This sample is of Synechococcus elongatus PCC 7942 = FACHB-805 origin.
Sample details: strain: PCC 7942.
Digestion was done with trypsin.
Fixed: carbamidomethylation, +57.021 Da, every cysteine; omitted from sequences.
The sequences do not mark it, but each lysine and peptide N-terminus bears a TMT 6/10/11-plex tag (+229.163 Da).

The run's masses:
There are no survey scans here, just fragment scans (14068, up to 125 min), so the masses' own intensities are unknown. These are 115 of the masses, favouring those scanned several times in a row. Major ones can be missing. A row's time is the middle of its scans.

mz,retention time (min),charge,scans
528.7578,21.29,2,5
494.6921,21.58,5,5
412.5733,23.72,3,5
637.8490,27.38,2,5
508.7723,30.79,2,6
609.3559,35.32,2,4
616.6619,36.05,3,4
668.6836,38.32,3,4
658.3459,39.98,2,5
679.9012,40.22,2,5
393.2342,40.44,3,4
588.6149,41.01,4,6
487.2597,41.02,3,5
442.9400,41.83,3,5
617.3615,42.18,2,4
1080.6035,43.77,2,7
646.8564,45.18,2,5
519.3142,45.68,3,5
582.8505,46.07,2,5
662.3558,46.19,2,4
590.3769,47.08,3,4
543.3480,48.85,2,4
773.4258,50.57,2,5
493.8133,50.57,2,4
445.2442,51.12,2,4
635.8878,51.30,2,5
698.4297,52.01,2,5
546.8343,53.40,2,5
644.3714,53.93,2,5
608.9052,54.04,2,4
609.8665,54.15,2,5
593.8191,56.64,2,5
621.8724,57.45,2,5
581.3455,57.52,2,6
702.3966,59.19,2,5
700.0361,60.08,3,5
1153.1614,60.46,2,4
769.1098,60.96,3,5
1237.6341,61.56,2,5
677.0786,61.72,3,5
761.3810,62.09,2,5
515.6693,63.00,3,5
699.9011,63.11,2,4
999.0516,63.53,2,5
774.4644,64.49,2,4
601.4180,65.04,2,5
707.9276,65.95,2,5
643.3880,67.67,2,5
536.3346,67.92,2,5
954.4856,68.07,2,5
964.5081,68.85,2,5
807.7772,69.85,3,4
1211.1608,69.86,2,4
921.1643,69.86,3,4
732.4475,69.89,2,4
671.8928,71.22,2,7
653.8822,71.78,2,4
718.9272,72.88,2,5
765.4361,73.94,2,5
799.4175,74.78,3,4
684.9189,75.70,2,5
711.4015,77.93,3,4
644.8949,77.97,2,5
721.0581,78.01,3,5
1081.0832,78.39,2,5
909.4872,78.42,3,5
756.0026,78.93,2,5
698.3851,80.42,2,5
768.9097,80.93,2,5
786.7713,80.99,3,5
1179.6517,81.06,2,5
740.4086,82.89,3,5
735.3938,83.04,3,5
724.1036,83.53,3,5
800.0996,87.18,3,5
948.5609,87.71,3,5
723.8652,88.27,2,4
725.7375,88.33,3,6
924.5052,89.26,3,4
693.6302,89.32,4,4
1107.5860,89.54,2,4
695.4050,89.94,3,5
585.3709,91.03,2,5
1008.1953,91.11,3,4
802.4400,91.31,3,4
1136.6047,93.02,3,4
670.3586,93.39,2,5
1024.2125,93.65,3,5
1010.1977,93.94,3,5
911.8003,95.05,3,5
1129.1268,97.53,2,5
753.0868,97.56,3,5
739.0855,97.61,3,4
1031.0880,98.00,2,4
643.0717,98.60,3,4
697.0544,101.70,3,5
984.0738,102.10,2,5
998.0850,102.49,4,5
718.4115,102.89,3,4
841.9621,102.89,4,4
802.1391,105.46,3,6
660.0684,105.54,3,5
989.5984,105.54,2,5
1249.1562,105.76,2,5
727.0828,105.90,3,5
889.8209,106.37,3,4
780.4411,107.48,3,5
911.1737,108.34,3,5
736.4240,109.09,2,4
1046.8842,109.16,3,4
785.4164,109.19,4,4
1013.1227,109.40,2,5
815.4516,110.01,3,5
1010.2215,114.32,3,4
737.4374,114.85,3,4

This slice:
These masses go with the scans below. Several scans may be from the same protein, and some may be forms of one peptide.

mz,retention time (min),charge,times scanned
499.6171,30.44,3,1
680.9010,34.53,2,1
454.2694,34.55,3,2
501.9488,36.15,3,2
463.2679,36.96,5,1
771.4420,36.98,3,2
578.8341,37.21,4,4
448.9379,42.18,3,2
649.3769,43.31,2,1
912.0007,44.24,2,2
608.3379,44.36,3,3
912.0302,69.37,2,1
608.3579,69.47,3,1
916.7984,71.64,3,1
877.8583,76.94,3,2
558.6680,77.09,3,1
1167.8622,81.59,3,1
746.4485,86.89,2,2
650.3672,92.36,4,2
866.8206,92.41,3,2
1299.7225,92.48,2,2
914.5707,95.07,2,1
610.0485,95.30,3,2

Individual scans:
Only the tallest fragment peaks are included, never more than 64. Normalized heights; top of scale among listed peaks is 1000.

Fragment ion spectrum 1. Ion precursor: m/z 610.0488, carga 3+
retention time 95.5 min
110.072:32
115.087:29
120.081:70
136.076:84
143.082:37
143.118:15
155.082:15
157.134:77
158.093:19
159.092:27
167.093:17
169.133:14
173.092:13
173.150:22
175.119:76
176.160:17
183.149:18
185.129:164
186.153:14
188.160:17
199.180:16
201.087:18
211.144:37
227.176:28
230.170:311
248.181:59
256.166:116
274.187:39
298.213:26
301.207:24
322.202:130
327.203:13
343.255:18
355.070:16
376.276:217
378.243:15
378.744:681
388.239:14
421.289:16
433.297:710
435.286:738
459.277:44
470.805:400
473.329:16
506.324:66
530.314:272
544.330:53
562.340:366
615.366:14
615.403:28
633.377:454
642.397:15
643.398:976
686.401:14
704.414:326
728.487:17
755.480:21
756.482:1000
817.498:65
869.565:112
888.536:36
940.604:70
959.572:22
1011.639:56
Leading candidate: ASAALILAALAAEGK
Confidence: near certain
Could also be: nothing close
From: UDP-N-acetylglucosamine 1-carboxyvinyltransferase (murA, Q31QC2)
Peak assignments: 756.48 = b6 | 643.40 = b5 | 433.30 = y2 | 633.38 = y4 | 562.34 = y3 | 704.41 = y5 | 230.17 = cleaved tag | 530.31 = b4 | 376.28 = y1 | 185.13 = int AL | 256.17 = int AAL | 869.57 = b7 | 157.13 = int AL-CO | 940.60 = b8 | 817.50 = y6 | 1011.64 = b9 | 544.33 = y3-H2O | 459.28 = b3 | 143.08 = int AA | 888.54 = y7 | 115.09 = int AA-CO | 615.40 = a5 | 227.18 = int LI | 298.21 = int ALI | 301.21 = b1 | 959.57 = y8 | 201.09 = int AE | 728.49 = a6 | 199.18 = int LI-CO | 388.24 = b2 | 615.37 = y4-H2O | 686.40 = y5-H2O | 327.20 = int AALA | 173.09 = int AE-CO

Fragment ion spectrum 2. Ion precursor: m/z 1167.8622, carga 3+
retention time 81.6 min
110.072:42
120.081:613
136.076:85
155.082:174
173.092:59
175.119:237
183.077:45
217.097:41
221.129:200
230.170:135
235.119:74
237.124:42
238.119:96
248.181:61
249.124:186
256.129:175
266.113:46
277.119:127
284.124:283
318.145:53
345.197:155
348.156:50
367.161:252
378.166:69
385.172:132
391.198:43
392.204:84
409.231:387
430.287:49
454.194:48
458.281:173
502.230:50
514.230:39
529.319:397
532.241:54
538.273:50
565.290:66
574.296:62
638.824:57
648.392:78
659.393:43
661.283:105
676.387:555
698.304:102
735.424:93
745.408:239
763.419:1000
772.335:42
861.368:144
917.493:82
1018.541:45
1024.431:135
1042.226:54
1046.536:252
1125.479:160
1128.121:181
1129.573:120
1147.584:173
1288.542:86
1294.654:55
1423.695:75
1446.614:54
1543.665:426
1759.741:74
Leading candidate: DLAFSPGETFEATFSEPGTYTYYCEPHR
Confidence: near certain
Could also be: nothing close
From: Plastocyanin (petE, P55020)
Peak assignments: 763.42 = b5 | 120.08 = Imm-F | 676.39 = b4 | 1543.67 = y12 | 529.32 = b3 | 409.23 = y3 | 284.12 = int PGE | 1046.54 = b8 | 745.41 = b5-H2O | 175.12 = y1 | 221.13 = int TF-CO | 249.12 = int TF | 256.13 = int PGT | 155.08 = int PG | 1147.58 = b9 | 458.28 = b2 | 1125.48 = y8 | 345.20 = b1 | 861.37 = y6 | 230.17 = cleaved tag | 1024.43 = y7 | 385.17 = int PGET | 277.12 = int FE | 1129.57 = b9-H2O | 661.28 = int PGETFE | 698.30 = y5 | 238.12 = int PGT-H2O | 735.42 = a5 | 1288.54 = y9 | 136.08 = Imm-Y | 392.20 = y3-NH3 | 917.49 = b7 | 648.39 = a4 | 1423.70 = b11 | 1759.74 = y14 | 235.12 = int PH | 378.17 = int ETF | 173.09 = int AT | 1294.65 = b10 | 532.24 = int PGETF | 1446.61 = y11 | 538.27 = y4 | 348.16 = int FEA | 430.29 = a2 | 266.11 = int PGE-H2O | 1018.54 = a8 | 772.34 = y12++ | 110.07 = Imm-H

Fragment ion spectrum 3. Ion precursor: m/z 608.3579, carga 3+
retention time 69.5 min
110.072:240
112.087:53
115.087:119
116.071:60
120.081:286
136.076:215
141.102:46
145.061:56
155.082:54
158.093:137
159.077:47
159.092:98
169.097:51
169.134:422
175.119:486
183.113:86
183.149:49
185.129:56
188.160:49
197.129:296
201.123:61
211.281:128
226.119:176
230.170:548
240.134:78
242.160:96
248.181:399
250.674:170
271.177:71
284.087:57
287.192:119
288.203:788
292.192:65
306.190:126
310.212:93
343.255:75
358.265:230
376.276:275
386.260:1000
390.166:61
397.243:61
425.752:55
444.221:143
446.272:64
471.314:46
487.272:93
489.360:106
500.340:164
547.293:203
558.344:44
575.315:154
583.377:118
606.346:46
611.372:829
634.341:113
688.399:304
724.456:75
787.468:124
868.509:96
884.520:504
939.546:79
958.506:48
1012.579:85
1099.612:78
Leading candidate: GVPQLSGAPVLATDLR
Confidence: near certain
Could also be: nothing close
From: UDP-N-acetylglucosamine 1-carboxyvinyltransferase (murA, Q31QC2)
Peak assignments: 386.26 = b2 | 611.37 = b4 | 288.20 = y2 | 230.17 = cleaved tag | 884.52 = y8 | 175.12 = y1 | 169.13 = int VP-CO | 688.40 = y6 | 197.13 = int VP | 358.27 = a2 | 226.12 = int PQ | 575.32 = y5 | 158.09 = y1-NH3 | 787.47 = y7 | 287.19 = b1 | 583.38 = a4 | 868.51 = b7 | 310.21 = int PVL | 183.11 = int LS-H2O | 1012.58 = y10 | 939.55 = b8 | 1099.61 = y11 | 724.46 = b5 | 271.18 = y2-NH3 | 201.12 = int LS | 145.06 = int SG | 185.13 = int LA | 112.09 = Imm-R-NH3 | 169.10 = int AP | 141.10 = int AP-CO

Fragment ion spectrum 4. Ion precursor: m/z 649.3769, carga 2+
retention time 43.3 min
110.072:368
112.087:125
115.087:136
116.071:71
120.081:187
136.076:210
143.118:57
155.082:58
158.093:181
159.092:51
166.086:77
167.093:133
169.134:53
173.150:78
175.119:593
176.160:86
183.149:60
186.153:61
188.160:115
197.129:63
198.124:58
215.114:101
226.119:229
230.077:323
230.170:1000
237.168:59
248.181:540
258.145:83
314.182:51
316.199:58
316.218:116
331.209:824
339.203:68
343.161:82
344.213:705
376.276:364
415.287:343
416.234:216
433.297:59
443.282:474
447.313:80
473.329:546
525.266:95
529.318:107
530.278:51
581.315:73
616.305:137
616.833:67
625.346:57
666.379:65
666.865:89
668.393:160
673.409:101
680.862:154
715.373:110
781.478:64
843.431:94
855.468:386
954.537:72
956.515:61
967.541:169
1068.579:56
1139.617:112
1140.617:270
Leading candidate: NVPQLADVGR
Confidence: near certain
Could also be: nothing close
From: UDP-N-acetylglucosamine 1-carboxyvinyltransferase (murA, Q31QC2)
Peak assignments: 230.17 = cleaved tag | 331.21 = y3 | 344.21 = b1 | 175.12 = y1 | 443.28 = b2 | 855.47 = y8 | 415.29 = a2 | 158.09 = y1-NH3 | 967.54 = b7 | 668.39 = b4 | 112.09 = Imm-R-NH3 | 316.22 = a1 | 215.11 = y2-NH3 | 525.27 = int PQLAD | 343.16 = int ADVG | 954.54 = y9 | 339.20 = int PQL | 781.48 = b5 | 314.18 = y3-NH3

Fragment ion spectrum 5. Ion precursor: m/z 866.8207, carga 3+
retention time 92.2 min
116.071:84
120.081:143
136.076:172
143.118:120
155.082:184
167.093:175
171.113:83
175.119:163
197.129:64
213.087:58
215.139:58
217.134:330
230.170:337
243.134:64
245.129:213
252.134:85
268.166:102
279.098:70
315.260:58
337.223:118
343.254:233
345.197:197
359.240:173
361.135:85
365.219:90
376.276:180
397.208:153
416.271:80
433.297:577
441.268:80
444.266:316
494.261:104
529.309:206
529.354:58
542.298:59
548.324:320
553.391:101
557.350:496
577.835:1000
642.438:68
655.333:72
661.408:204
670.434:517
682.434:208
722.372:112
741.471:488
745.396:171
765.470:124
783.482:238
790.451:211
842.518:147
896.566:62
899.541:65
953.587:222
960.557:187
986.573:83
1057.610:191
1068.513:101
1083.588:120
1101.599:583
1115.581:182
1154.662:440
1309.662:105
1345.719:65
Leading candidate: DVILATGSDPFVPPGIEIDGK
Confidence: near certain
Could also be: nothing close
From: Dihydrolipoyl dehydrogenase (Synpcc7942_1198, Q31NZ1)
Peak assignments: 577.84 = y9++ | 1101.60 = b9 | 433.30 = y2 | 670.43 = b4 | 557.35 = b3 | 741.47 = b5 | 1154.66 = y9 | 230.17 = cleaved tag | 217.13 = int PF-CO | 548.32 = y3 | 444.27 = b2 | 245.13 = int PF | 790.45 = y5 | 529.31 = y8++ | 661.41 = y4 | 345.20 = b1 | 1057.61 = y8 | 960.56 = y7 | 155.08 = int PG | 376.28 = y1 | 397.21 = int PGIE | 842.52 = b6 | 120.08 = Imm-F | 143.12 = int GI-CO | 1083.59 = b9-H2O | 494.26 = int PPGIE | 268.17 = int PGI | 365.22 = int PPGI | 361.14 = int TGSD | 252.13 = int PPG | 986.57 = b8 | 171.11 = int GI | 416.27 = a2 | 642.44 = a4 | 899.54 = b7 | 1345.72 = b11 | 197.13 = int VP | 243.13 = int IE | 213.09 = int DP | 529.35 = a3 | 215.14 = int IE-CO

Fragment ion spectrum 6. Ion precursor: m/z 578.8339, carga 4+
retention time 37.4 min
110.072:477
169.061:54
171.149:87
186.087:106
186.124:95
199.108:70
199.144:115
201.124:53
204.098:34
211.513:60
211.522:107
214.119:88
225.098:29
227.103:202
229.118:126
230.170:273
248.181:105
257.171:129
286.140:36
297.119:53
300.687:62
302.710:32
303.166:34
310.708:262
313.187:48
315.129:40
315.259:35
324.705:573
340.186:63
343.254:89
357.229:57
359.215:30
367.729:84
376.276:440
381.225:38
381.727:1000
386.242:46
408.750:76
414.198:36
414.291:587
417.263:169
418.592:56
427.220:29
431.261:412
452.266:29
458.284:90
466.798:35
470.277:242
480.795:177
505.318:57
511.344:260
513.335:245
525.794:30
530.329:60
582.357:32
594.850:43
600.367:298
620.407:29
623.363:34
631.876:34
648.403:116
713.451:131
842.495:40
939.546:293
Leading candidate: LAPHNVVVEGQPELSHK
Confidence: near certain
Could also be: nothing close
From: Plastocyanin (petE, P55020)
Peak assignments: 381.73 = b5++ | 414.29 = b2 | 324.71 = b4++ | 110.07 = Imm-H | 376.28 = y1 | 431.26 = b6++ | 600.37 = y3 | 939.55 = y6 | 230.17 = cleaved tag | 511.34 = b3 | 513.34 = y2 | 470.28 = y6++ | 227.10 = int PE | 480.80 = b7++ | 713.45 = y4 | 257.17 = y2++ | 229.12 = int VE | 648.40 = b4 | 199.14 = int VV | 186.09 = int GQ | 186.12 = int NV-CO | 343.25 = b1 | 214.12 = int NV | 171.15 = int VV-CO | 199.11 = int PE-CO | 340.19 = int PEL | 300.69 = y3++ | 530.33 = b8++ | 357.23 = y4++ | 201.12 = int LS | 297.12 = int EGQ-H2O | 313.19 = int NVV | 594.85 = b9++ | 315.13 = int EGQ | 842.50 = y5 | 286.14 = int VEG | 414.20 = int VEGQ | 315.26 = a1 | 623.36 = b10++ | 582.36 = y3-H2O | 525.79 = y7-NH3++ | 427.22 = int PELS | 225.10 = int SH | 620.41 = a4

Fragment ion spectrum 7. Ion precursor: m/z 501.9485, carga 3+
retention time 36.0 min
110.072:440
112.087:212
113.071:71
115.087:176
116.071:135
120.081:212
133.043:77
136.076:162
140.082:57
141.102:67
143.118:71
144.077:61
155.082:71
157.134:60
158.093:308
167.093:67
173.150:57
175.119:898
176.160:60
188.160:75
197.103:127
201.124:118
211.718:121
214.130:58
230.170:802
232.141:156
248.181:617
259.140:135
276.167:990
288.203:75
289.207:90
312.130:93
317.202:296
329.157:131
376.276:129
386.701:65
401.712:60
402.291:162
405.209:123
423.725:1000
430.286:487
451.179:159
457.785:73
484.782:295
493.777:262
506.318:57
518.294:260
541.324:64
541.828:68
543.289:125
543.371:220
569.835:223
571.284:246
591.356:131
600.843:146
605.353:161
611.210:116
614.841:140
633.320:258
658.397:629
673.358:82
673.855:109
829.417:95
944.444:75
Leading candidate: SLLDGRDIETR
Confidence: near certain
Could also be: nothing close
From: Dihydrolipoyl dehydrogenase (Synpcc7942_1198, Q31NZ1)
Peak assignments: 423.73 = y7++ | 276.17 = y2 | 175.12 = y1 | 230.17 = cleaved tag | 658.40 = b4 | 430.29 = b2 | 158.09 = y1-NH3 | 317.20 = b1 | 493.78 = b7++ | 518.29 = y4 | 633.32 = y5 | 543.37 = b3 | 112.09 = Imm-R-NH3 | 402.29 = a2 | 614.84 = b9++ | 259.14 = y2-NH3 | 329.16 = int DGR | 405.21 = y3 | 829.42 = y7-NH3 | 289.21 = a1 | 944.44 = y8-NH3 | 386.70 = y6-NH3++ | 214.13 = int GR

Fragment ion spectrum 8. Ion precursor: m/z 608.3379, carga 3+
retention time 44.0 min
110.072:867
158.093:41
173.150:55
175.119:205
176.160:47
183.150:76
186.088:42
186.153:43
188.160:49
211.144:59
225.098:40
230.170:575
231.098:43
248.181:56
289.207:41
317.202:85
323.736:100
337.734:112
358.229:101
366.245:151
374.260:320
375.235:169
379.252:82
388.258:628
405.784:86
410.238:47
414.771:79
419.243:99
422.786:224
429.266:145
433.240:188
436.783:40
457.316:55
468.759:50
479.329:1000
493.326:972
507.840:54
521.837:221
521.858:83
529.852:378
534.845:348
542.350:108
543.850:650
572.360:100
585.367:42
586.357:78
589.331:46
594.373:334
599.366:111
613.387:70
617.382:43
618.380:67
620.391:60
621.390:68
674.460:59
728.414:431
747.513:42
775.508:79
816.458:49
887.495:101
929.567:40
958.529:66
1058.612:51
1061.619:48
Leading candidate: QAIADHAANLVDTVR
Confidence: near certain
Could also be: nothing close
From: Dihydrolipoyl dehydrogenase (Synpcc7942_1198, Q31NZ1)
Peak assignments: 110.07 = Imm-H | 230.17 = cleaved tag | 728.41 = b5 | 175.12 = y1 | 433.24 = b6++ | 375.24 = y3 | 429.27 = b2 | 542.35 = b3 | 358.23 = b1 | 887.50 = y8 | 613.39 = b4 | 958.53 = y9 | 468.76 = b7++ | 816.46 = y7 | 589.33 = y5 | 158.09 = y1-NH3

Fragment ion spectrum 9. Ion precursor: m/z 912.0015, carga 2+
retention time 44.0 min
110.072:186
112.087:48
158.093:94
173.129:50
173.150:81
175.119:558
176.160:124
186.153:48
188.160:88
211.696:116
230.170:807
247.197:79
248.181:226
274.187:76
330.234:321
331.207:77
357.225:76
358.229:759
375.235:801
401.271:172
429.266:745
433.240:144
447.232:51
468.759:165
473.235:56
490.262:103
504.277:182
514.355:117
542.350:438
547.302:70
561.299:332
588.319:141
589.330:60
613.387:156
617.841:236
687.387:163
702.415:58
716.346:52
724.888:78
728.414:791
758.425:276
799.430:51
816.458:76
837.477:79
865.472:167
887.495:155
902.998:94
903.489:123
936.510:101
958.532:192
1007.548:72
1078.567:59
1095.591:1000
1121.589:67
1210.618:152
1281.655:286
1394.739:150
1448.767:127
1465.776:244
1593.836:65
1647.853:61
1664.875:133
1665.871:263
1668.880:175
The same neutral mass as scan 8, at another charge and at about the same time. The peaks in common include that scan's b5, b7++, y1, y3, y5, y7, y8 and y9.
Leading candidate: QAIADHAANLVDTVR
Confidence: near certain
Could also be: nothing close
From: Dihydrolipoyl dehydrogenase (Synpcc7942_1198, Q31NZ1)
Peak assignments: 1095.59 = y10 | 230.17 = cleaved tag | 375.24 = y3 | 728.41 = b5 | 358.23 = b1 | 429.27 = b2 | 175.12 = y1 | 542.35 = b3 | 561.30 = b9++ | 330.23 = a1 | 1281.66 = y12 | 1465.78 = y14 | 617.84 = b10++ | 958.53 = y9 | 110.07 = Imm-H | 504.28 = b8++ | 401.27 = a2 | 865.47 = b6 | 468.76 = b7++ | 613.39 = b4 | 887.50 = y8 | 1210.62 = y11 | 1394.74 = y13 | 1448.77 = b12 | 903.49 = prec-NH3++ | 514.36 = a3 | 490.26 = y4 | 936.51 = b7 | 903.00 = prec-H2O++ | 158.09 = y1-NH3 | 837.48 = a6 | 724.89 = b12++ | 274.19 = y2 | 816.46 = y7 | 357.23 = y3-H2O | 1007.55 = b8 | 1121.59 = b9 | 589.33 = y5 | 1078.57 = y10-NH3 | 702.42 = y6 | 473.24 = y4-NH3 | 799.43 = y7-NH3 | 112.09 = Imm-R-NH3

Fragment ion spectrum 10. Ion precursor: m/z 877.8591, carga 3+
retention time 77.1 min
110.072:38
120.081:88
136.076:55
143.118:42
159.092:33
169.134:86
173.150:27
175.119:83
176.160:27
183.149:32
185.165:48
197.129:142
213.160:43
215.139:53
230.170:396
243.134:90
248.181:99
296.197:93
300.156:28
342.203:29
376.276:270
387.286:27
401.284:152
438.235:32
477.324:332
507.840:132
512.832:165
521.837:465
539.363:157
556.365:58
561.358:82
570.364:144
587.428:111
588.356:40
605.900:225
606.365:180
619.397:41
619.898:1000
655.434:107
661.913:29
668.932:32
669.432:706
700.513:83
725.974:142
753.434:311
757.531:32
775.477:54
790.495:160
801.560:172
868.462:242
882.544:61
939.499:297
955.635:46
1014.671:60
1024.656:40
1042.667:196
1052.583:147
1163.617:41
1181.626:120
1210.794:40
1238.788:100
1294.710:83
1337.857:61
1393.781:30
Leading candidate: KITPGSPVVIELADFETK
Confidence: near certain
Could also be: nothing close
From: Dihydrolipoyl dehydrogenase (Synpcc7942_1198, Q31NZ1)
Peak assignments: 619.90 = b8++ | 669.43 = b9++ | 521.84 = b6++ | 230.17 = cleaved tag | 477.32 = y2 | 753.43 = y4 | 939.50 = y6 | 376.28 = y1 | 868.46 = y5 | 1042.67 = b6 | 606.37 = y3 | 801.56 = b3 | 512.83 = b6-H2O++ | 790.50 = b11++ | 401.28 = b3++ | 1052.58 = y7 | 570.36 = b7++ | 197.13 = int PV | 725.97 = b10++ | 1181.63 = y8 | 587.43 = b1 | 1238.79 = b8 | 296.20 = int PVV | 243.13 = int IE | 120.08 = Imm-F | 169.13 = int PV-CO | 700.51 = b2 | 1294.71 = y9 | 561.36 = b7-H2O++ | 1337.86 = b9 | 1014.67 = a6 | 215.14 = int IT | 185.17 = int VI-CO | 955.64 = b5 | 213.16 = int VI | 1163.62 = y8-H2O | 1024.66 = b6-H2O | 588.36 = y3-H2O | 1210.79 = a8 | 438.24 = int PGSPV | 1393.78 = y10 | 342.20 = int VIE | 300.16 = int LAD

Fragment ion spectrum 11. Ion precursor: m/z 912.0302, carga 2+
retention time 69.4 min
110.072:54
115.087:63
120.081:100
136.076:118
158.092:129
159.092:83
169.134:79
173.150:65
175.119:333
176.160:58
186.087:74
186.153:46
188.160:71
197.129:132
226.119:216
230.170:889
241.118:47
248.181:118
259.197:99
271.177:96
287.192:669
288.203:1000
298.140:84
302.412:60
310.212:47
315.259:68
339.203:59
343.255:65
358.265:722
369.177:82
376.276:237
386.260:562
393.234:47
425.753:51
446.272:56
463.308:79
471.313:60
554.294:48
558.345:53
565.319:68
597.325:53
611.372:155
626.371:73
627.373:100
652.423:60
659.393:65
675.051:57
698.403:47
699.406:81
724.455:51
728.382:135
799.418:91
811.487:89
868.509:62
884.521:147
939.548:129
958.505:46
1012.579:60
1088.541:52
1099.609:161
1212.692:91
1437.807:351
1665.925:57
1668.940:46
Same neutral mass as scan 3, at another charge and at about the same time. The peaks in common include scan 3's b5, b7, b8, y1, y2, y8, y10 and y11.
Leading candidate: GVPQLSGAPVLATDLR
Confidence: near certain
Could also be: nothing close
From: UDP-N-acetylglucosamine 1-carboxyvinyltransferase (murA, Q31QC2)
Peak assignments: 288.20 = y2 | 230.17 = cleaved tag | 358.27 = a2 | 287.19 = b1 | 386.26 = b2 | 1437.81 = y14 | 175.12 = y1 | 226.12 = int PQ | 1099.61 = y11 | 611.37 = b4 | 884.52 = y8 | 197.13 = int VP | 158.09 = y1-NH3 | 939.55 = b8 | 259.20 = a1 | 271.18 = y2-NH3 | 1212.69 = y12 | 811.49 = b6 | 169.13 = int VP-CO | 868.51 = b7 | 1012.58 = y10 | 339.20 = int PQL | 597.33 = int PVLATD | 724.46 = b5 | 554.29 = int PQLSGA | 310.21 = int PVL

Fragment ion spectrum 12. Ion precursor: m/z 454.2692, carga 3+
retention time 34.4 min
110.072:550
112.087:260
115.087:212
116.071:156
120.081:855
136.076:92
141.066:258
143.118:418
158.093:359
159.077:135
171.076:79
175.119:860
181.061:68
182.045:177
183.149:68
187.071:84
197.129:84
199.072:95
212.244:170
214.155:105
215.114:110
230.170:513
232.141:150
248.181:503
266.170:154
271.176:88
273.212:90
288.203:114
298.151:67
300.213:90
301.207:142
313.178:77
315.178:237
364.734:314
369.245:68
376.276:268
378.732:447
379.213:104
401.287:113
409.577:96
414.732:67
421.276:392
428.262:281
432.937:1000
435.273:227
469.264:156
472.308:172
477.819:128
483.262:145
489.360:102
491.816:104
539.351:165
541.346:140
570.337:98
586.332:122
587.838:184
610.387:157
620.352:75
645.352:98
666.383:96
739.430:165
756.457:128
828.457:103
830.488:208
Leading candidate: RLGAEILM(+15.99)GR
Confidence: near certain
Could also be: nothing close
From: Dihydrolipoyl dehydrogenase (Synpcc7942_1198, Q31NZ1)
Peak assignments: 432.94 = prec-CH4SO+++ | 175.12 = y1 | 230.17 = cleaved tag | 378.73 = b5++ | 158.09 = y1-NH3 | 428.26 = y4-CH4SO | 112.09 = Imm-R-NH3 | 315.18 = y3-CH4SO | 435.27 = b6++ | 739.43 = b5-NH3 | 539.35 = b3-NH3 | 610.39 = b4-NH3 | 232.14 = y2 | 541.35 = y5-CH4SO | 756.46 = b5 | 215.11 = y2-NH3 | 491.82 = b7++

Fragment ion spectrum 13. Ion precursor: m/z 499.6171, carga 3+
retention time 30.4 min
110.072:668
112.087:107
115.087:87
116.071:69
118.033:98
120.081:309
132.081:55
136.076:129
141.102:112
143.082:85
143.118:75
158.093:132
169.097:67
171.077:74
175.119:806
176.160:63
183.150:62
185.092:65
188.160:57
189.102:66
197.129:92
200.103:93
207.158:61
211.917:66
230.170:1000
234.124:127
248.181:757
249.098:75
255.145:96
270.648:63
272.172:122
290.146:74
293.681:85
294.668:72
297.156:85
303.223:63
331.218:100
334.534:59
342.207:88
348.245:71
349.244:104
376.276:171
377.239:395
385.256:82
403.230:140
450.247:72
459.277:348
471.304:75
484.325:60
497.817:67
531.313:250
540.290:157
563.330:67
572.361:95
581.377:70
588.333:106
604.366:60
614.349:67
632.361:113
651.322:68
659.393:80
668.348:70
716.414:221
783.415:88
Leading candidate: TQISGLQHLDR
Confidence: near certain
Could also be: nothing close
From: UDP-N-acetylglucosamine 1-carboxyvinyltransferase (murA, Q31QC2)
Peak assignments: 230.17 = cleaved tag | 175.12 = y1 | 110.07 = Imm-H | 459.28 = b2 | 716.41 = b5 | 540.29 = y4 | 403.23 = y3 | 158.09 = y1-NH3 | 112.09 = Imm-R-NH3 | 331.22 = b1 | 572.36 = b3 | 659.39 = b4 | 290.15 = y2 | 668.35 = y5 | 651.32 = y5-NH3 | 303.22 = a1 | 270.65 = y4++

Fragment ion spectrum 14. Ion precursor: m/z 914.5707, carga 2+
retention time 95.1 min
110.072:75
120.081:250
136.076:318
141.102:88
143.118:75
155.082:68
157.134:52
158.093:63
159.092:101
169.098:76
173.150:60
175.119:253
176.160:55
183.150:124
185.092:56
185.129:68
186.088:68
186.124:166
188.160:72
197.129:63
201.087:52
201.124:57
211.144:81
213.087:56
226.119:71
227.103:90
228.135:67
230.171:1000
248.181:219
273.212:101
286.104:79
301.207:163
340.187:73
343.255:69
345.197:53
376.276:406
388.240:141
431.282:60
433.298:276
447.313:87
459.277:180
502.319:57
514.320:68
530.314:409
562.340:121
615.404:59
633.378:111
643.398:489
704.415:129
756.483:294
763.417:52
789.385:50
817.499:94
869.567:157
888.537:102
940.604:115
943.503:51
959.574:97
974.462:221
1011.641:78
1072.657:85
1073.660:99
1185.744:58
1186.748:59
The same neutral mass as scan 1, at another charge and at about the same time. Recurring here: scan 1's y1, y2, y3, y4, y5, y6, y7 and y8.
Leading candidate: ASAALILAALAAEGK
Confidence: near certain
Could also be: nothing close
From: UDP-N-acetylglucosamine 1-carboxyvinyltransferase (murA, Q31QC2)
Peak assignments: 230.17 = cleaved tag | 643.40 = b5 | 530.31 = b4 | 376.28 = y1 | 756.48 = b6 | 433.30 = y2 | 459.28 = b3 | 301.21 = b1 | 869.57 = b7 | 388.24 = b2 | 704.42 = y5 | 562.34 = y3 | 940.60 = b8 | 633.38 = y4 | 888.54 = y7 | 273.21 = a1 | 1073.66 = y9 isotope | 959.57 = y8 | 817.50 = y6 | 1072.66 = y9 | 1011.64 = b9 | 185.13 = int AL | 431.28 = a3 | 1186.75 = y10 isotope | 615.40 = a5 | 1185.74 = y10 | 502.32 = a4 | 201.09 = int AE | 157.13 = int AL-CO

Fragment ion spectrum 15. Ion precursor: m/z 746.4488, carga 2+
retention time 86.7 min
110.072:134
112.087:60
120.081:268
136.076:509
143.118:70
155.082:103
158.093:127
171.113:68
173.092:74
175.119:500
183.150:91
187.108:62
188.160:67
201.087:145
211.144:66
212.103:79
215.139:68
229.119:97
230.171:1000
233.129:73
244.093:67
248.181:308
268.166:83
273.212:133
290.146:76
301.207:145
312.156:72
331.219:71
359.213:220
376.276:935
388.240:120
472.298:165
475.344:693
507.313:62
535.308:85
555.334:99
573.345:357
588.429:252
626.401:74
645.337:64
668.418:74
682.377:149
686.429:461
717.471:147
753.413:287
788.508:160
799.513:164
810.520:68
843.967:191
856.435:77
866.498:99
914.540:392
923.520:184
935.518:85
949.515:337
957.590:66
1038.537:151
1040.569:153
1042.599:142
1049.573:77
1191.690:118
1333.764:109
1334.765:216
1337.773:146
Leading candidate: ASFFAIGPLLAR
Confidence: near certain
Could also be: nothing close
From: UDP-N-acetylglucosamine 1-carboxyvinyltransferase (murA, Q31QC2)
Peak assignments: 230.17 = cleaved tag | 175.12 = y1 | 753.41 = b5 | 120.08 = Imm-F | 923.52 = b7 | 682.38 = b4 | 301.21 = b1 | 273.21 = a1 | 158.09 = y1-NH3 | 388.24 = b2 | 1191.69 = y11 | 866.50 = b6 | 535.31 = b3 | 268.17 = int IGP | 626.40 = y6 | 810.52 = y8 | 957.59 = y9 | 507.31 = a3 | 112.09 = Imm-R-NH3
Likely also present: ELTLLDQPYIRDPNISVAELVK, 4+, precursor 746.93. Ions: 376.28 = y1 | 472.30 = b2 | 475.34 = y2 | 573.35 = b3 | 588.43 = y3 | 686.43 = b4 | 717.47 = y4 | 788.51 = y5 | 799.51 = b5 | 914.54 = b6 | 1042.60 = b7

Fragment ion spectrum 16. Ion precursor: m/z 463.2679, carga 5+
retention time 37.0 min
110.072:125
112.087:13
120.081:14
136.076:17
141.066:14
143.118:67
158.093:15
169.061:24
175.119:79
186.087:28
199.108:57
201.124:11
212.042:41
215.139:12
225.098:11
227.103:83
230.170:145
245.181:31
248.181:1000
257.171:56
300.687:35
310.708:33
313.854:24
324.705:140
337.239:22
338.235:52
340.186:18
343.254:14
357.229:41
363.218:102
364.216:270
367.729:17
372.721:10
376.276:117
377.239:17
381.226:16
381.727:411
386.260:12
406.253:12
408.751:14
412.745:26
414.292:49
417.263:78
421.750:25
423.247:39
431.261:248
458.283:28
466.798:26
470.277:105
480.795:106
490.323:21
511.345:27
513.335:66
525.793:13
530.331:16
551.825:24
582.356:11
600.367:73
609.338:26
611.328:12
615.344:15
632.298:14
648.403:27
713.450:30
The same neutral mass as scan 6, at another charge and at about the same time. Shared peaks include scan 6's y1, y2, y2++, y3, y3++, y4, y4++ and y6++.
Leading candidate: LAPHNVVVEGQPELSHK
Confidence: near certain
Could also be: nothing close
From: Plastocyanin (petE, P55020)
Peak assignments: 381.73 = b5++ | 431.26 = b6++ | 230.17 = cleaved tag | 324.71 = b4++ | 110.07 = Imm-H | 376.28 = y1 | 480.80 = b7++ | 470.28 = y6++ | 227.10 = int PE | 600.37 = y3 | 513.34 = y2 | 199.11 = int PE-CO | 257.17 = y2++ | 414.29 = b2 | 357.23 = y4++ | 300.69 = y3++ | 713.45 = y4 | 186.09 = int GQ | 511.35 = b3 | 648.40 = b4 | 412.75 = y5-H2O++ | 421.75 = y5++ | 313.85 = y6+++ | 340.19 = int PEL | 530.33 = b8++ | 158.09 = int GQ-CO | 343.25 = b1 | 525.79 = y7-NH3++ | 225.10 = int SH | 582.36 = y3-H2O | 201.12 = int LS | 372.72 = b5-H2O++

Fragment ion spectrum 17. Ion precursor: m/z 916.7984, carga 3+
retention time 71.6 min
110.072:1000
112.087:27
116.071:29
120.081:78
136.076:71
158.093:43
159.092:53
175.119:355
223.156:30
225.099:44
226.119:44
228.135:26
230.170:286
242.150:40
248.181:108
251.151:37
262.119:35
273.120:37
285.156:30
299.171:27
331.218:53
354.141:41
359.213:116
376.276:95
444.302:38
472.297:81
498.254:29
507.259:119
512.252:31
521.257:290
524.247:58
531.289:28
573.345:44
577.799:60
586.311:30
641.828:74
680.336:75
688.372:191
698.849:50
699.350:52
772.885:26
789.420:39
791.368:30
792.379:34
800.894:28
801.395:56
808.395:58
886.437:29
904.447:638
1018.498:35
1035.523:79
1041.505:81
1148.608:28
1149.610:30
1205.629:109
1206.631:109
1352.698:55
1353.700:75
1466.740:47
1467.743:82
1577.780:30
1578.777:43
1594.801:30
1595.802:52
Leading candidate: EITDTDHLQNFGIQVQGVSFDR
Confidence: near certain
Could also be: nothing close
From: Dihydrolipoyl dehydrogenase (Synpcc7942_1198, Q31NZ1)
Peak assignments: 110.07 = Imm-H | 904.45 = b6 | 175.12 = y1 | 521.26 = b7++ | 230.17 = cleaved tag | 688.37 = b4 | 359.21 = b1 | 1206.63 = y11 isotope | 1205.63 = y11 | 1467.74 = y13 isotope | 1041.51 = b7 | 472.30 = b2 | 1035.52 = y9 | 120.08 = Imm-F | 680.34 = y6 | 1353.70 = y12 isotope | 641.83 = b9++ | 577.80 = b8++ | 524.25 = y4 | 808.40 = y7 | 1352.70 = y12 | 331.22 = a1 | 1595.80 = y14 isotope | 699.35 = b10++ isotope | 698.85 = b10++ | 1466.74 = y13 | 573.35 = b3 | 1578.78 = y14-NH3 isotope | 158.09 = y1-NH3 | 354.14 = int TDH | 242.15 = int LQ | 789.42 = b5 | 444.30 = a2 | 251.15 = int HL | 273.12 = y2-NH3 | 1018.50 = y9-NH3 | 262.12 = int NF | 792.38 = b12-NH3++ | 512.25 = b7-H2O++ | 223.16 = int HL-CO | 791.37 = y7-NH3 | 1577.78 = y14-NH3 | 1149.61 = y10 isotope | 285.16 = int VQG | 1594.80 = y14 | 886.44 = b6-H2O | 800.89 = b12++ | 1148.61 = y10 | 112.09 = Imm-R-NH3 | 299.17 = int GIQ | 228.14 = int QV

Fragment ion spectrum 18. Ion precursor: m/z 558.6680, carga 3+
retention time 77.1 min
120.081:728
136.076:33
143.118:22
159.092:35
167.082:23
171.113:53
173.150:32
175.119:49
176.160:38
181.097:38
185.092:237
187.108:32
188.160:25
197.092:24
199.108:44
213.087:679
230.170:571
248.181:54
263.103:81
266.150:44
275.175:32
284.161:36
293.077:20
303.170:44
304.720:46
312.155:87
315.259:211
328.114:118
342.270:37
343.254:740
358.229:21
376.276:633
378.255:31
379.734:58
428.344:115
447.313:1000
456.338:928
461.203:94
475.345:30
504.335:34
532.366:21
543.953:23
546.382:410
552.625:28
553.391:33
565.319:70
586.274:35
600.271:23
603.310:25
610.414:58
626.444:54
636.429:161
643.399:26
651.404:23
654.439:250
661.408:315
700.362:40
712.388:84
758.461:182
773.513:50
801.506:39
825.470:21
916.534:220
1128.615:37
Leading candidate: LLPTFDPDVAK
Confidence: near certain
Could also be: nothing close
From: Dihydrolipoyl dehydrogenase (Synpcc7942_1198, Q31NZ1)
Peak assignments: 447.31 = y2 | 456.34 = b2 | 343.25 = b1 | 120.08 = Imm-F | 213.09 = int DP | 376.28 = y1 | 230.17 = cleaved tag | 546.38 = y3 | 661.41 = y4 | 654.44 = b4 | 185.09 = int DP-CO | 916.53 = b6 | 315.26 = a1 | 758.46 = y5 | 636.43 = b4-H2O | 328.11 = int DPD | 428.34 = a2 | 461.20 = int PTFD | 312.16 = int PDV | 263.10 = int FD | 379.73 = y5++ | 626.44 = a4 | 171.11 = int VA | 773.51 = a5 | 199.11 = int PT | 801.51 = b5 | 181.10 = int PT-H2O | 1128.62 = b8 | 553.39 = b3 | 643.40 = y4-H2O | 143.12 = int VA-CO

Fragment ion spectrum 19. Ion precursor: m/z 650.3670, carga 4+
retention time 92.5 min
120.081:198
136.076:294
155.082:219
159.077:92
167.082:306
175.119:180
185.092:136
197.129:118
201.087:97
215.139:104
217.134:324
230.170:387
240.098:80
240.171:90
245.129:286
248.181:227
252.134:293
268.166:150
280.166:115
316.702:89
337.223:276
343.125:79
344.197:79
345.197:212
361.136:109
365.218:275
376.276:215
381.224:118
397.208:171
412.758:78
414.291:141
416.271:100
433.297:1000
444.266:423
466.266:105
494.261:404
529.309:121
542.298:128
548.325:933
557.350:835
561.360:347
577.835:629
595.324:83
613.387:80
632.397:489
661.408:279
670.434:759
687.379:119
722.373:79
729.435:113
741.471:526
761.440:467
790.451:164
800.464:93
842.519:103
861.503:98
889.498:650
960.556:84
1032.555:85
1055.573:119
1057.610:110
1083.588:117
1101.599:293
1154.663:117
The same neutral mass as scan 5, at another charge and at about the same time. The peaks in common include scan 5's y3, y4, y5, y7, y8, y8++, y9 and y9++.
Leading candidate: DVILATGSDPFVPPGIEIDGK
Confidence: near certain
Could also be: nothing close
From: Dihydrolipoyl dehydrogenase (Synpcc7942_1198, Q31NZ1)
Peak assignments: 433.30 = y2 | 548.33 = y3 | 557.35 = b3 | 670.43 = b4 | 577.84 = y9++ | 741.47 = b5 | 444.27 = b2 | 494.26 = int PPGIE | 230.17 = cleaved tag | 217.13 = int PF-CO | 252.13 = int PPG | 1101.60 = b9 | 245.13 = int PF | 661.41 = y4 | 365.22 = int PPGI | 155.08 = int PG | 376.28 = y1 | 345.20 = b1 | 120.08 = Imm-F | 397.21 = int PGIE | 790.45 = y5 | 268.17 = int PGI | 529.31 = y8++ | 197.13 = int VP | 1083.59 = b9-H2O | 1154.66 = y9 | 1057.61 = y8 | 361.14 = int TGSD | 842.52 = b6 | 416.27 = a2 | 159.08 = int TG | 960.56 = y7 | 595.32 = int PFVPPG | 344.20 = int PFV

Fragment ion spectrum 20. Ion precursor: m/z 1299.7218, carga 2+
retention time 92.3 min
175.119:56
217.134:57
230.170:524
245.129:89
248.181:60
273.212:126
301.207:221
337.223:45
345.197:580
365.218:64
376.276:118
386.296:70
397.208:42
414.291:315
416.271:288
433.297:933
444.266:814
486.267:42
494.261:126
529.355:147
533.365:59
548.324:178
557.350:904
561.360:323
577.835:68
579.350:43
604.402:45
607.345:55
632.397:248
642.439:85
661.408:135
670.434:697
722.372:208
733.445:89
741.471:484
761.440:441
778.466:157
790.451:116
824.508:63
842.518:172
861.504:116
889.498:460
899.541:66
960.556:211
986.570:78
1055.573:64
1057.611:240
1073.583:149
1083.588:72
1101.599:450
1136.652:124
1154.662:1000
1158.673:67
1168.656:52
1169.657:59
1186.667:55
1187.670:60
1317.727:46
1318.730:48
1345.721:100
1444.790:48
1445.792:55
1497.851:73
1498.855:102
Same neutral mass as scan 19, in a different charge state and at about the same time. Recurring here: scan 19's y1, y2, y3, y4, y5, y7, y8 and y9.
Leading candidate: DVILATGSDPFVPPGIEIDGK
Confidence: near certain
Could also be: nothing close
From: Dihydrolipoyl dehydrogenase (Synpcc7942_1198, Q31NZ1)
Peak assignments: 1154.66 = y9 | 433.30 = y2 | 557.35 = b3 | 444.27 = b2 | 670.43 = b4 | 345.20 = b1 | 230.17 = cleaved tag | 741.47 = b5 | 1101.60 = b9 | 416.27 = a2 | 1057.61 = y8 | 960.56 = y7 | 548.32 = y3 | 842.52 = b6 | 529.36 = a3 | 661.41 = y4 | 494.26 = int PPGIE | 1136.65 = y9-H2O | 376.28 = y1 | 790.45 = y5 | 1498.86 = y12 isotope | 1345.72 = b11 | 245.13 = int PF | 642.44 = a4 | 986.57 = b8 | 1497.85 = y12 | 1083.59 = b9-H2O | 899.54 = b7 | 365.22 = int PPGI | 824.51 = b6-H2O | 217.13 = int PF-CO | 1445.79 = b12 isotope | 607.35 = int PPGIEI | 1444.79 = b12 | 1318.73 = a11 isotope | 1317.73 = a11 | 397.21 = int PGIE

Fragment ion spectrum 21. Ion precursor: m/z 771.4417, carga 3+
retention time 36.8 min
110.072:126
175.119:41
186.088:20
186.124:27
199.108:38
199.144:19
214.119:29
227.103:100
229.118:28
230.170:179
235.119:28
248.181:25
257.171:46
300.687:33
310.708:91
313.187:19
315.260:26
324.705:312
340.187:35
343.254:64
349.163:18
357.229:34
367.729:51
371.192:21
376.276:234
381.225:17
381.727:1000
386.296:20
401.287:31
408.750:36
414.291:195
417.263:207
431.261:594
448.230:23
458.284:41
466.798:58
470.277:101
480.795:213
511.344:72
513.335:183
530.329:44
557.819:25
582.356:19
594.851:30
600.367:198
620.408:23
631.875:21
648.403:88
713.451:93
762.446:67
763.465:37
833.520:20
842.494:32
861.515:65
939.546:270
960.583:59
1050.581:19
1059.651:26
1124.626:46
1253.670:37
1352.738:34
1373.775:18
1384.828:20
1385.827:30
Same neutral mass as scan 16, at another charge and at about the same time. The peaks in common include scan 16's y1, y2, y2++, y3, y3++, y4, y4++ and y6++.
Leading candidate: LAPHNVVVEGQPELSHK
Confidence: near certain
Could also be: nothing close
From: Plastocyanin (petE, P55020)
Peak assignments: 381.73 = b5++ | 431.26 = b6++ | 324.71 = b4++ | 939.55 = y6 | 376.28 = y1 | 480.80 = b7++ | 600.37 = y3 | 414.29 = b2 | 513.34 = y2 | 230.17 = cleaved tag | 110.07 = Imm-H | 470.28 = y6++ | 227.10 = int PE | 713.45 = y4 | 648.40 = b4 | 511.34 = b3 | 762.45 = b5 | 861.52 = b6 | 343.25 = b1 | 960.58 = b7 | 1124.63 = y8 | 257.17 = y2++ | 530.33 = b8++ | 199.11 = int PE-CO | 1253.67 = y9 | 340.19 = int PEL | 1352.74 = y10 | 357.23 = y4++ | 300.69 = y3++ | 842.49 = y5 | 594.85 = b9++ | 214.12 = int NV | 235.12 = int PH | 229.12 = int VE | 186.12 = int NV-CO | 1059.65 = b8 | 315.26 = a1 | 620.41 = a4 | 448.23 = int PHNV | 186.09 = int GQ | 833.52 = a6 | 386.30 = a2 | 199.14 = int VV | 1050.58 = y7-NH3 | 313.19 = int NVV | 582.36 = y3-H2O | 349.16 = int PHN | 1373.78 = b11

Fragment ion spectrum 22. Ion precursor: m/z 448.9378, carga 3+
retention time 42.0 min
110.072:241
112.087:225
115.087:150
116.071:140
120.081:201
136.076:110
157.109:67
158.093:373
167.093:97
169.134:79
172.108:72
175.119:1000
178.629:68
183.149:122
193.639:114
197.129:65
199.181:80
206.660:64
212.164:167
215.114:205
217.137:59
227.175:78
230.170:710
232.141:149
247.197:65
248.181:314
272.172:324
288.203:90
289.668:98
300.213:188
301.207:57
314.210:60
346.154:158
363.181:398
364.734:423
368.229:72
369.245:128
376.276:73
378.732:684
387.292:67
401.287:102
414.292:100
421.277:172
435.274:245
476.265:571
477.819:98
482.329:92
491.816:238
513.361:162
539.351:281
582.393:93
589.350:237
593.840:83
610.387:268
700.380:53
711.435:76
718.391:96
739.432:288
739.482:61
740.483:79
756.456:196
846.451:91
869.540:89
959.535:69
Relative to scan 12, the neutral mass is about 15.99 Da lighter. Shared peaks include scan 12's b5, b5++, b6++, b7++, y1 and y2.
Leading candidate: RLGAEILMGR
Confidence: near certain
Could also be: nothing close
From: Dihydrolipoyl dehydrogenase (Synpcc7942_1198, Q31NZ1)
Peak assignments: 175.12 = y1 | 230.17 = cleaved tag | 378.73 = b5++ | 476.27 = y4 | 363.18 = y3 | 158.09 = y1-NH3 | 739.43 = b5-NH3 | 539.35 = b3-NH3 | 610.39 = b4-NH3 | 435.27 = b6++ | 491.82 = b7++ | 589.35 = y5 | 112.09 = Imm-R-NH3 | 215.11 = y2-NH3 | 756.46 = b5 | 346.15 = y3-NH3 | 232.14 = y2 | 193.64 = b1++ | 718.39 = y6 | 482.33 = b2-NH3 | 846.45 = y8 | 869.54 = b6 | 199.18 = int IL-CO | 227.18 = int IL | 959.54 = y9 | 157.11 = y1-H2O | 314.21 = b4++ | 700.38 = y6-H2O

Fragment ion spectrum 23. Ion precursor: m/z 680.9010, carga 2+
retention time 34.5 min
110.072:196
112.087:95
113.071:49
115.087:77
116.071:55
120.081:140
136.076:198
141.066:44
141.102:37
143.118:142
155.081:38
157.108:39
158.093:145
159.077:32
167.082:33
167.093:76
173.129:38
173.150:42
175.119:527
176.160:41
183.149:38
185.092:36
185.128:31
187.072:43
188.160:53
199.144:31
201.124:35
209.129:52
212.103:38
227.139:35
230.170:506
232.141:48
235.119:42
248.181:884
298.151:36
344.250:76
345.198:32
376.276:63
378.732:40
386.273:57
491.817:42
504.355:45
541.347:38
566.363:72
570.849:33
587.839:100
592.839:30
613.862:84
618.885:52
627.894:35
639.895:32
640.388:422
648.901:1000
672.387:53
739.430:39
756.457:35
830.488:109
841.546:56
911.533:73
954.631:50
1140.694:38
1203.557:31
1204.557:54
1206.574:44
The same neutral mass as scan 12, at another charge and at about the same time. Recurring here: that scan's b5, b5++, b7++, y1 and y2.
Leading candidate: RLGAEILM(+15.99)GR
Confidence: very likely
Could also be: nothing close
From: Dihydrolipoyl dehydrogenase (Synpcc7942_1198, Q31NZ1)
Peak assignments: 648.90 = prec-CH4SO++ | 175.12 = y1 | 230.17 = cleaved tag | 158.09 = y1-NH3 | 112.09 = Imm-R-NH3 | 911.53 = y9-CH4SO | 386.27 = b1 | 672.39 = prec-NH3++ | 232.14 = y2 | 491.82 = b7++ | 378.73 = b5++ | 739.43 = b5-NH3 | 157.11 = y1-H2O | 541.35 = y5-CH4SO | 756.46 = b5

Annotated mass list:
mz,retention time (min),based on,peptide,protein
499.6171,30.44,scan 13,TQISGLQHLDR,murA
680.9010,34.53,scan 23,RLGAEILM(+15.99)GR,Dihydrolipoyl dehydrogenase (Q31NZ1)
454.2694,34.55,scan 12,RLGAEILM(+15.99)GR,Dihydrolipoyl dehydrogenase (Q31NZ1)
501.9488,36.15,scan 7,SLLDGRDIETR,Dihydrolipoyl dehydrogenase (Q31NZ1)
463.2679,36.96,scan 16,LAPHNVVVEGQPELSHK,petE
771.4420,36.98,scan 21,LAPHNVVVEGQPELSHK,petE
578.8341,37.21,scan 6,LAPHNVVVEGQPELSHK,petE
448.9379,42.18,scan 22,RLGAEILMGR,Dihydrolipoyl dehydrogenase (Q31NZ1)
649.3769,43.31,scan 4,NVPQLADVGR,murA
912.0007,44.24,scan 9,QAIADHAANLVDTVR,Dihydrolipoyl dehydrogenase (Q31NZ1)
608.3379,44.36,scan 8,QAIADHAANLVDTVR,Dihydrolipoyl dehydrogenase (Q31NZ1)
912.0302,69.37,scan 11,GVPQLSGAPVLATDLR,murA
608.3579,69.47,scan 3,GVPQLSGAPVLATDLR,murA
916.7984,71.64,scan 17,EITDTDHLQNFGIQVQGVSFDR,Dihydrolipoyl dehydrogenase (Q31NZ1)
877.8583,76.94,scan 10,KITPGSPVVIELADFETK,Dihydrolipoyl dehydrogenase (Q31NZ1)
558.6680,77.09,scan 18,LLPTFDPDVAK,Dihydrolipoyl dehydrogenase (Q31NZ1)
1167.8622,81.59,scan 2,DLAFSPGETFEATFSEPGTYTYYCEPHR,petE
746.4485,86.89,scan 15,ASFFAIGPLLAR,murA
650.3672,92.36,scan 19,DVILATGSDPFVPPGIEIDGK,Dihydrolipoyl dehydrogenase (Q31NZ1)
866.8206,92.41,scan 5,DVILATGSDPFVPPGIEIDGK,Dihydrolipoyl dehydrogenase (Q31NZ1)
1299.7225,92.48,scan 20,DVILATGSDPFVPPGIEIDGK,Dihydrolipoyl dehydrogenase (Q31NZ1)
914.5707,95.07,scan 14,ASAALILAALAAEGK,murA
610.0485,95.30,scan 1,ASAALILAALAAEGK,murA

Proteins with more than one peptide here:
- Scans 1, 3, 4, 11, 13, 14 and 15: 5 peptides of UDP-N-acetylglucosamine 1-carboxyvinyltransferase (murA, Q31QC2). These scans cover residues 15-24, 65-76 and 332-373 of its 395 residues.
- Scans 2, 6, 16 and 21: 2 peptides of Plastocyanin (petE, P55020). These scans cover residues 70-114 of its 125 residues.
- Scans 5, 7, 8, 9, 10, 12, 17, 18, 19, 20, 22 and 23: 7 peptides of Dihydrolipoyl dehydrogenase (Synpcc7942_1198, Q31NZ1). These scans cover residues 64-100, 109-118, 143-163, 213-223, 228-238 and 245-262 of its 479 residues.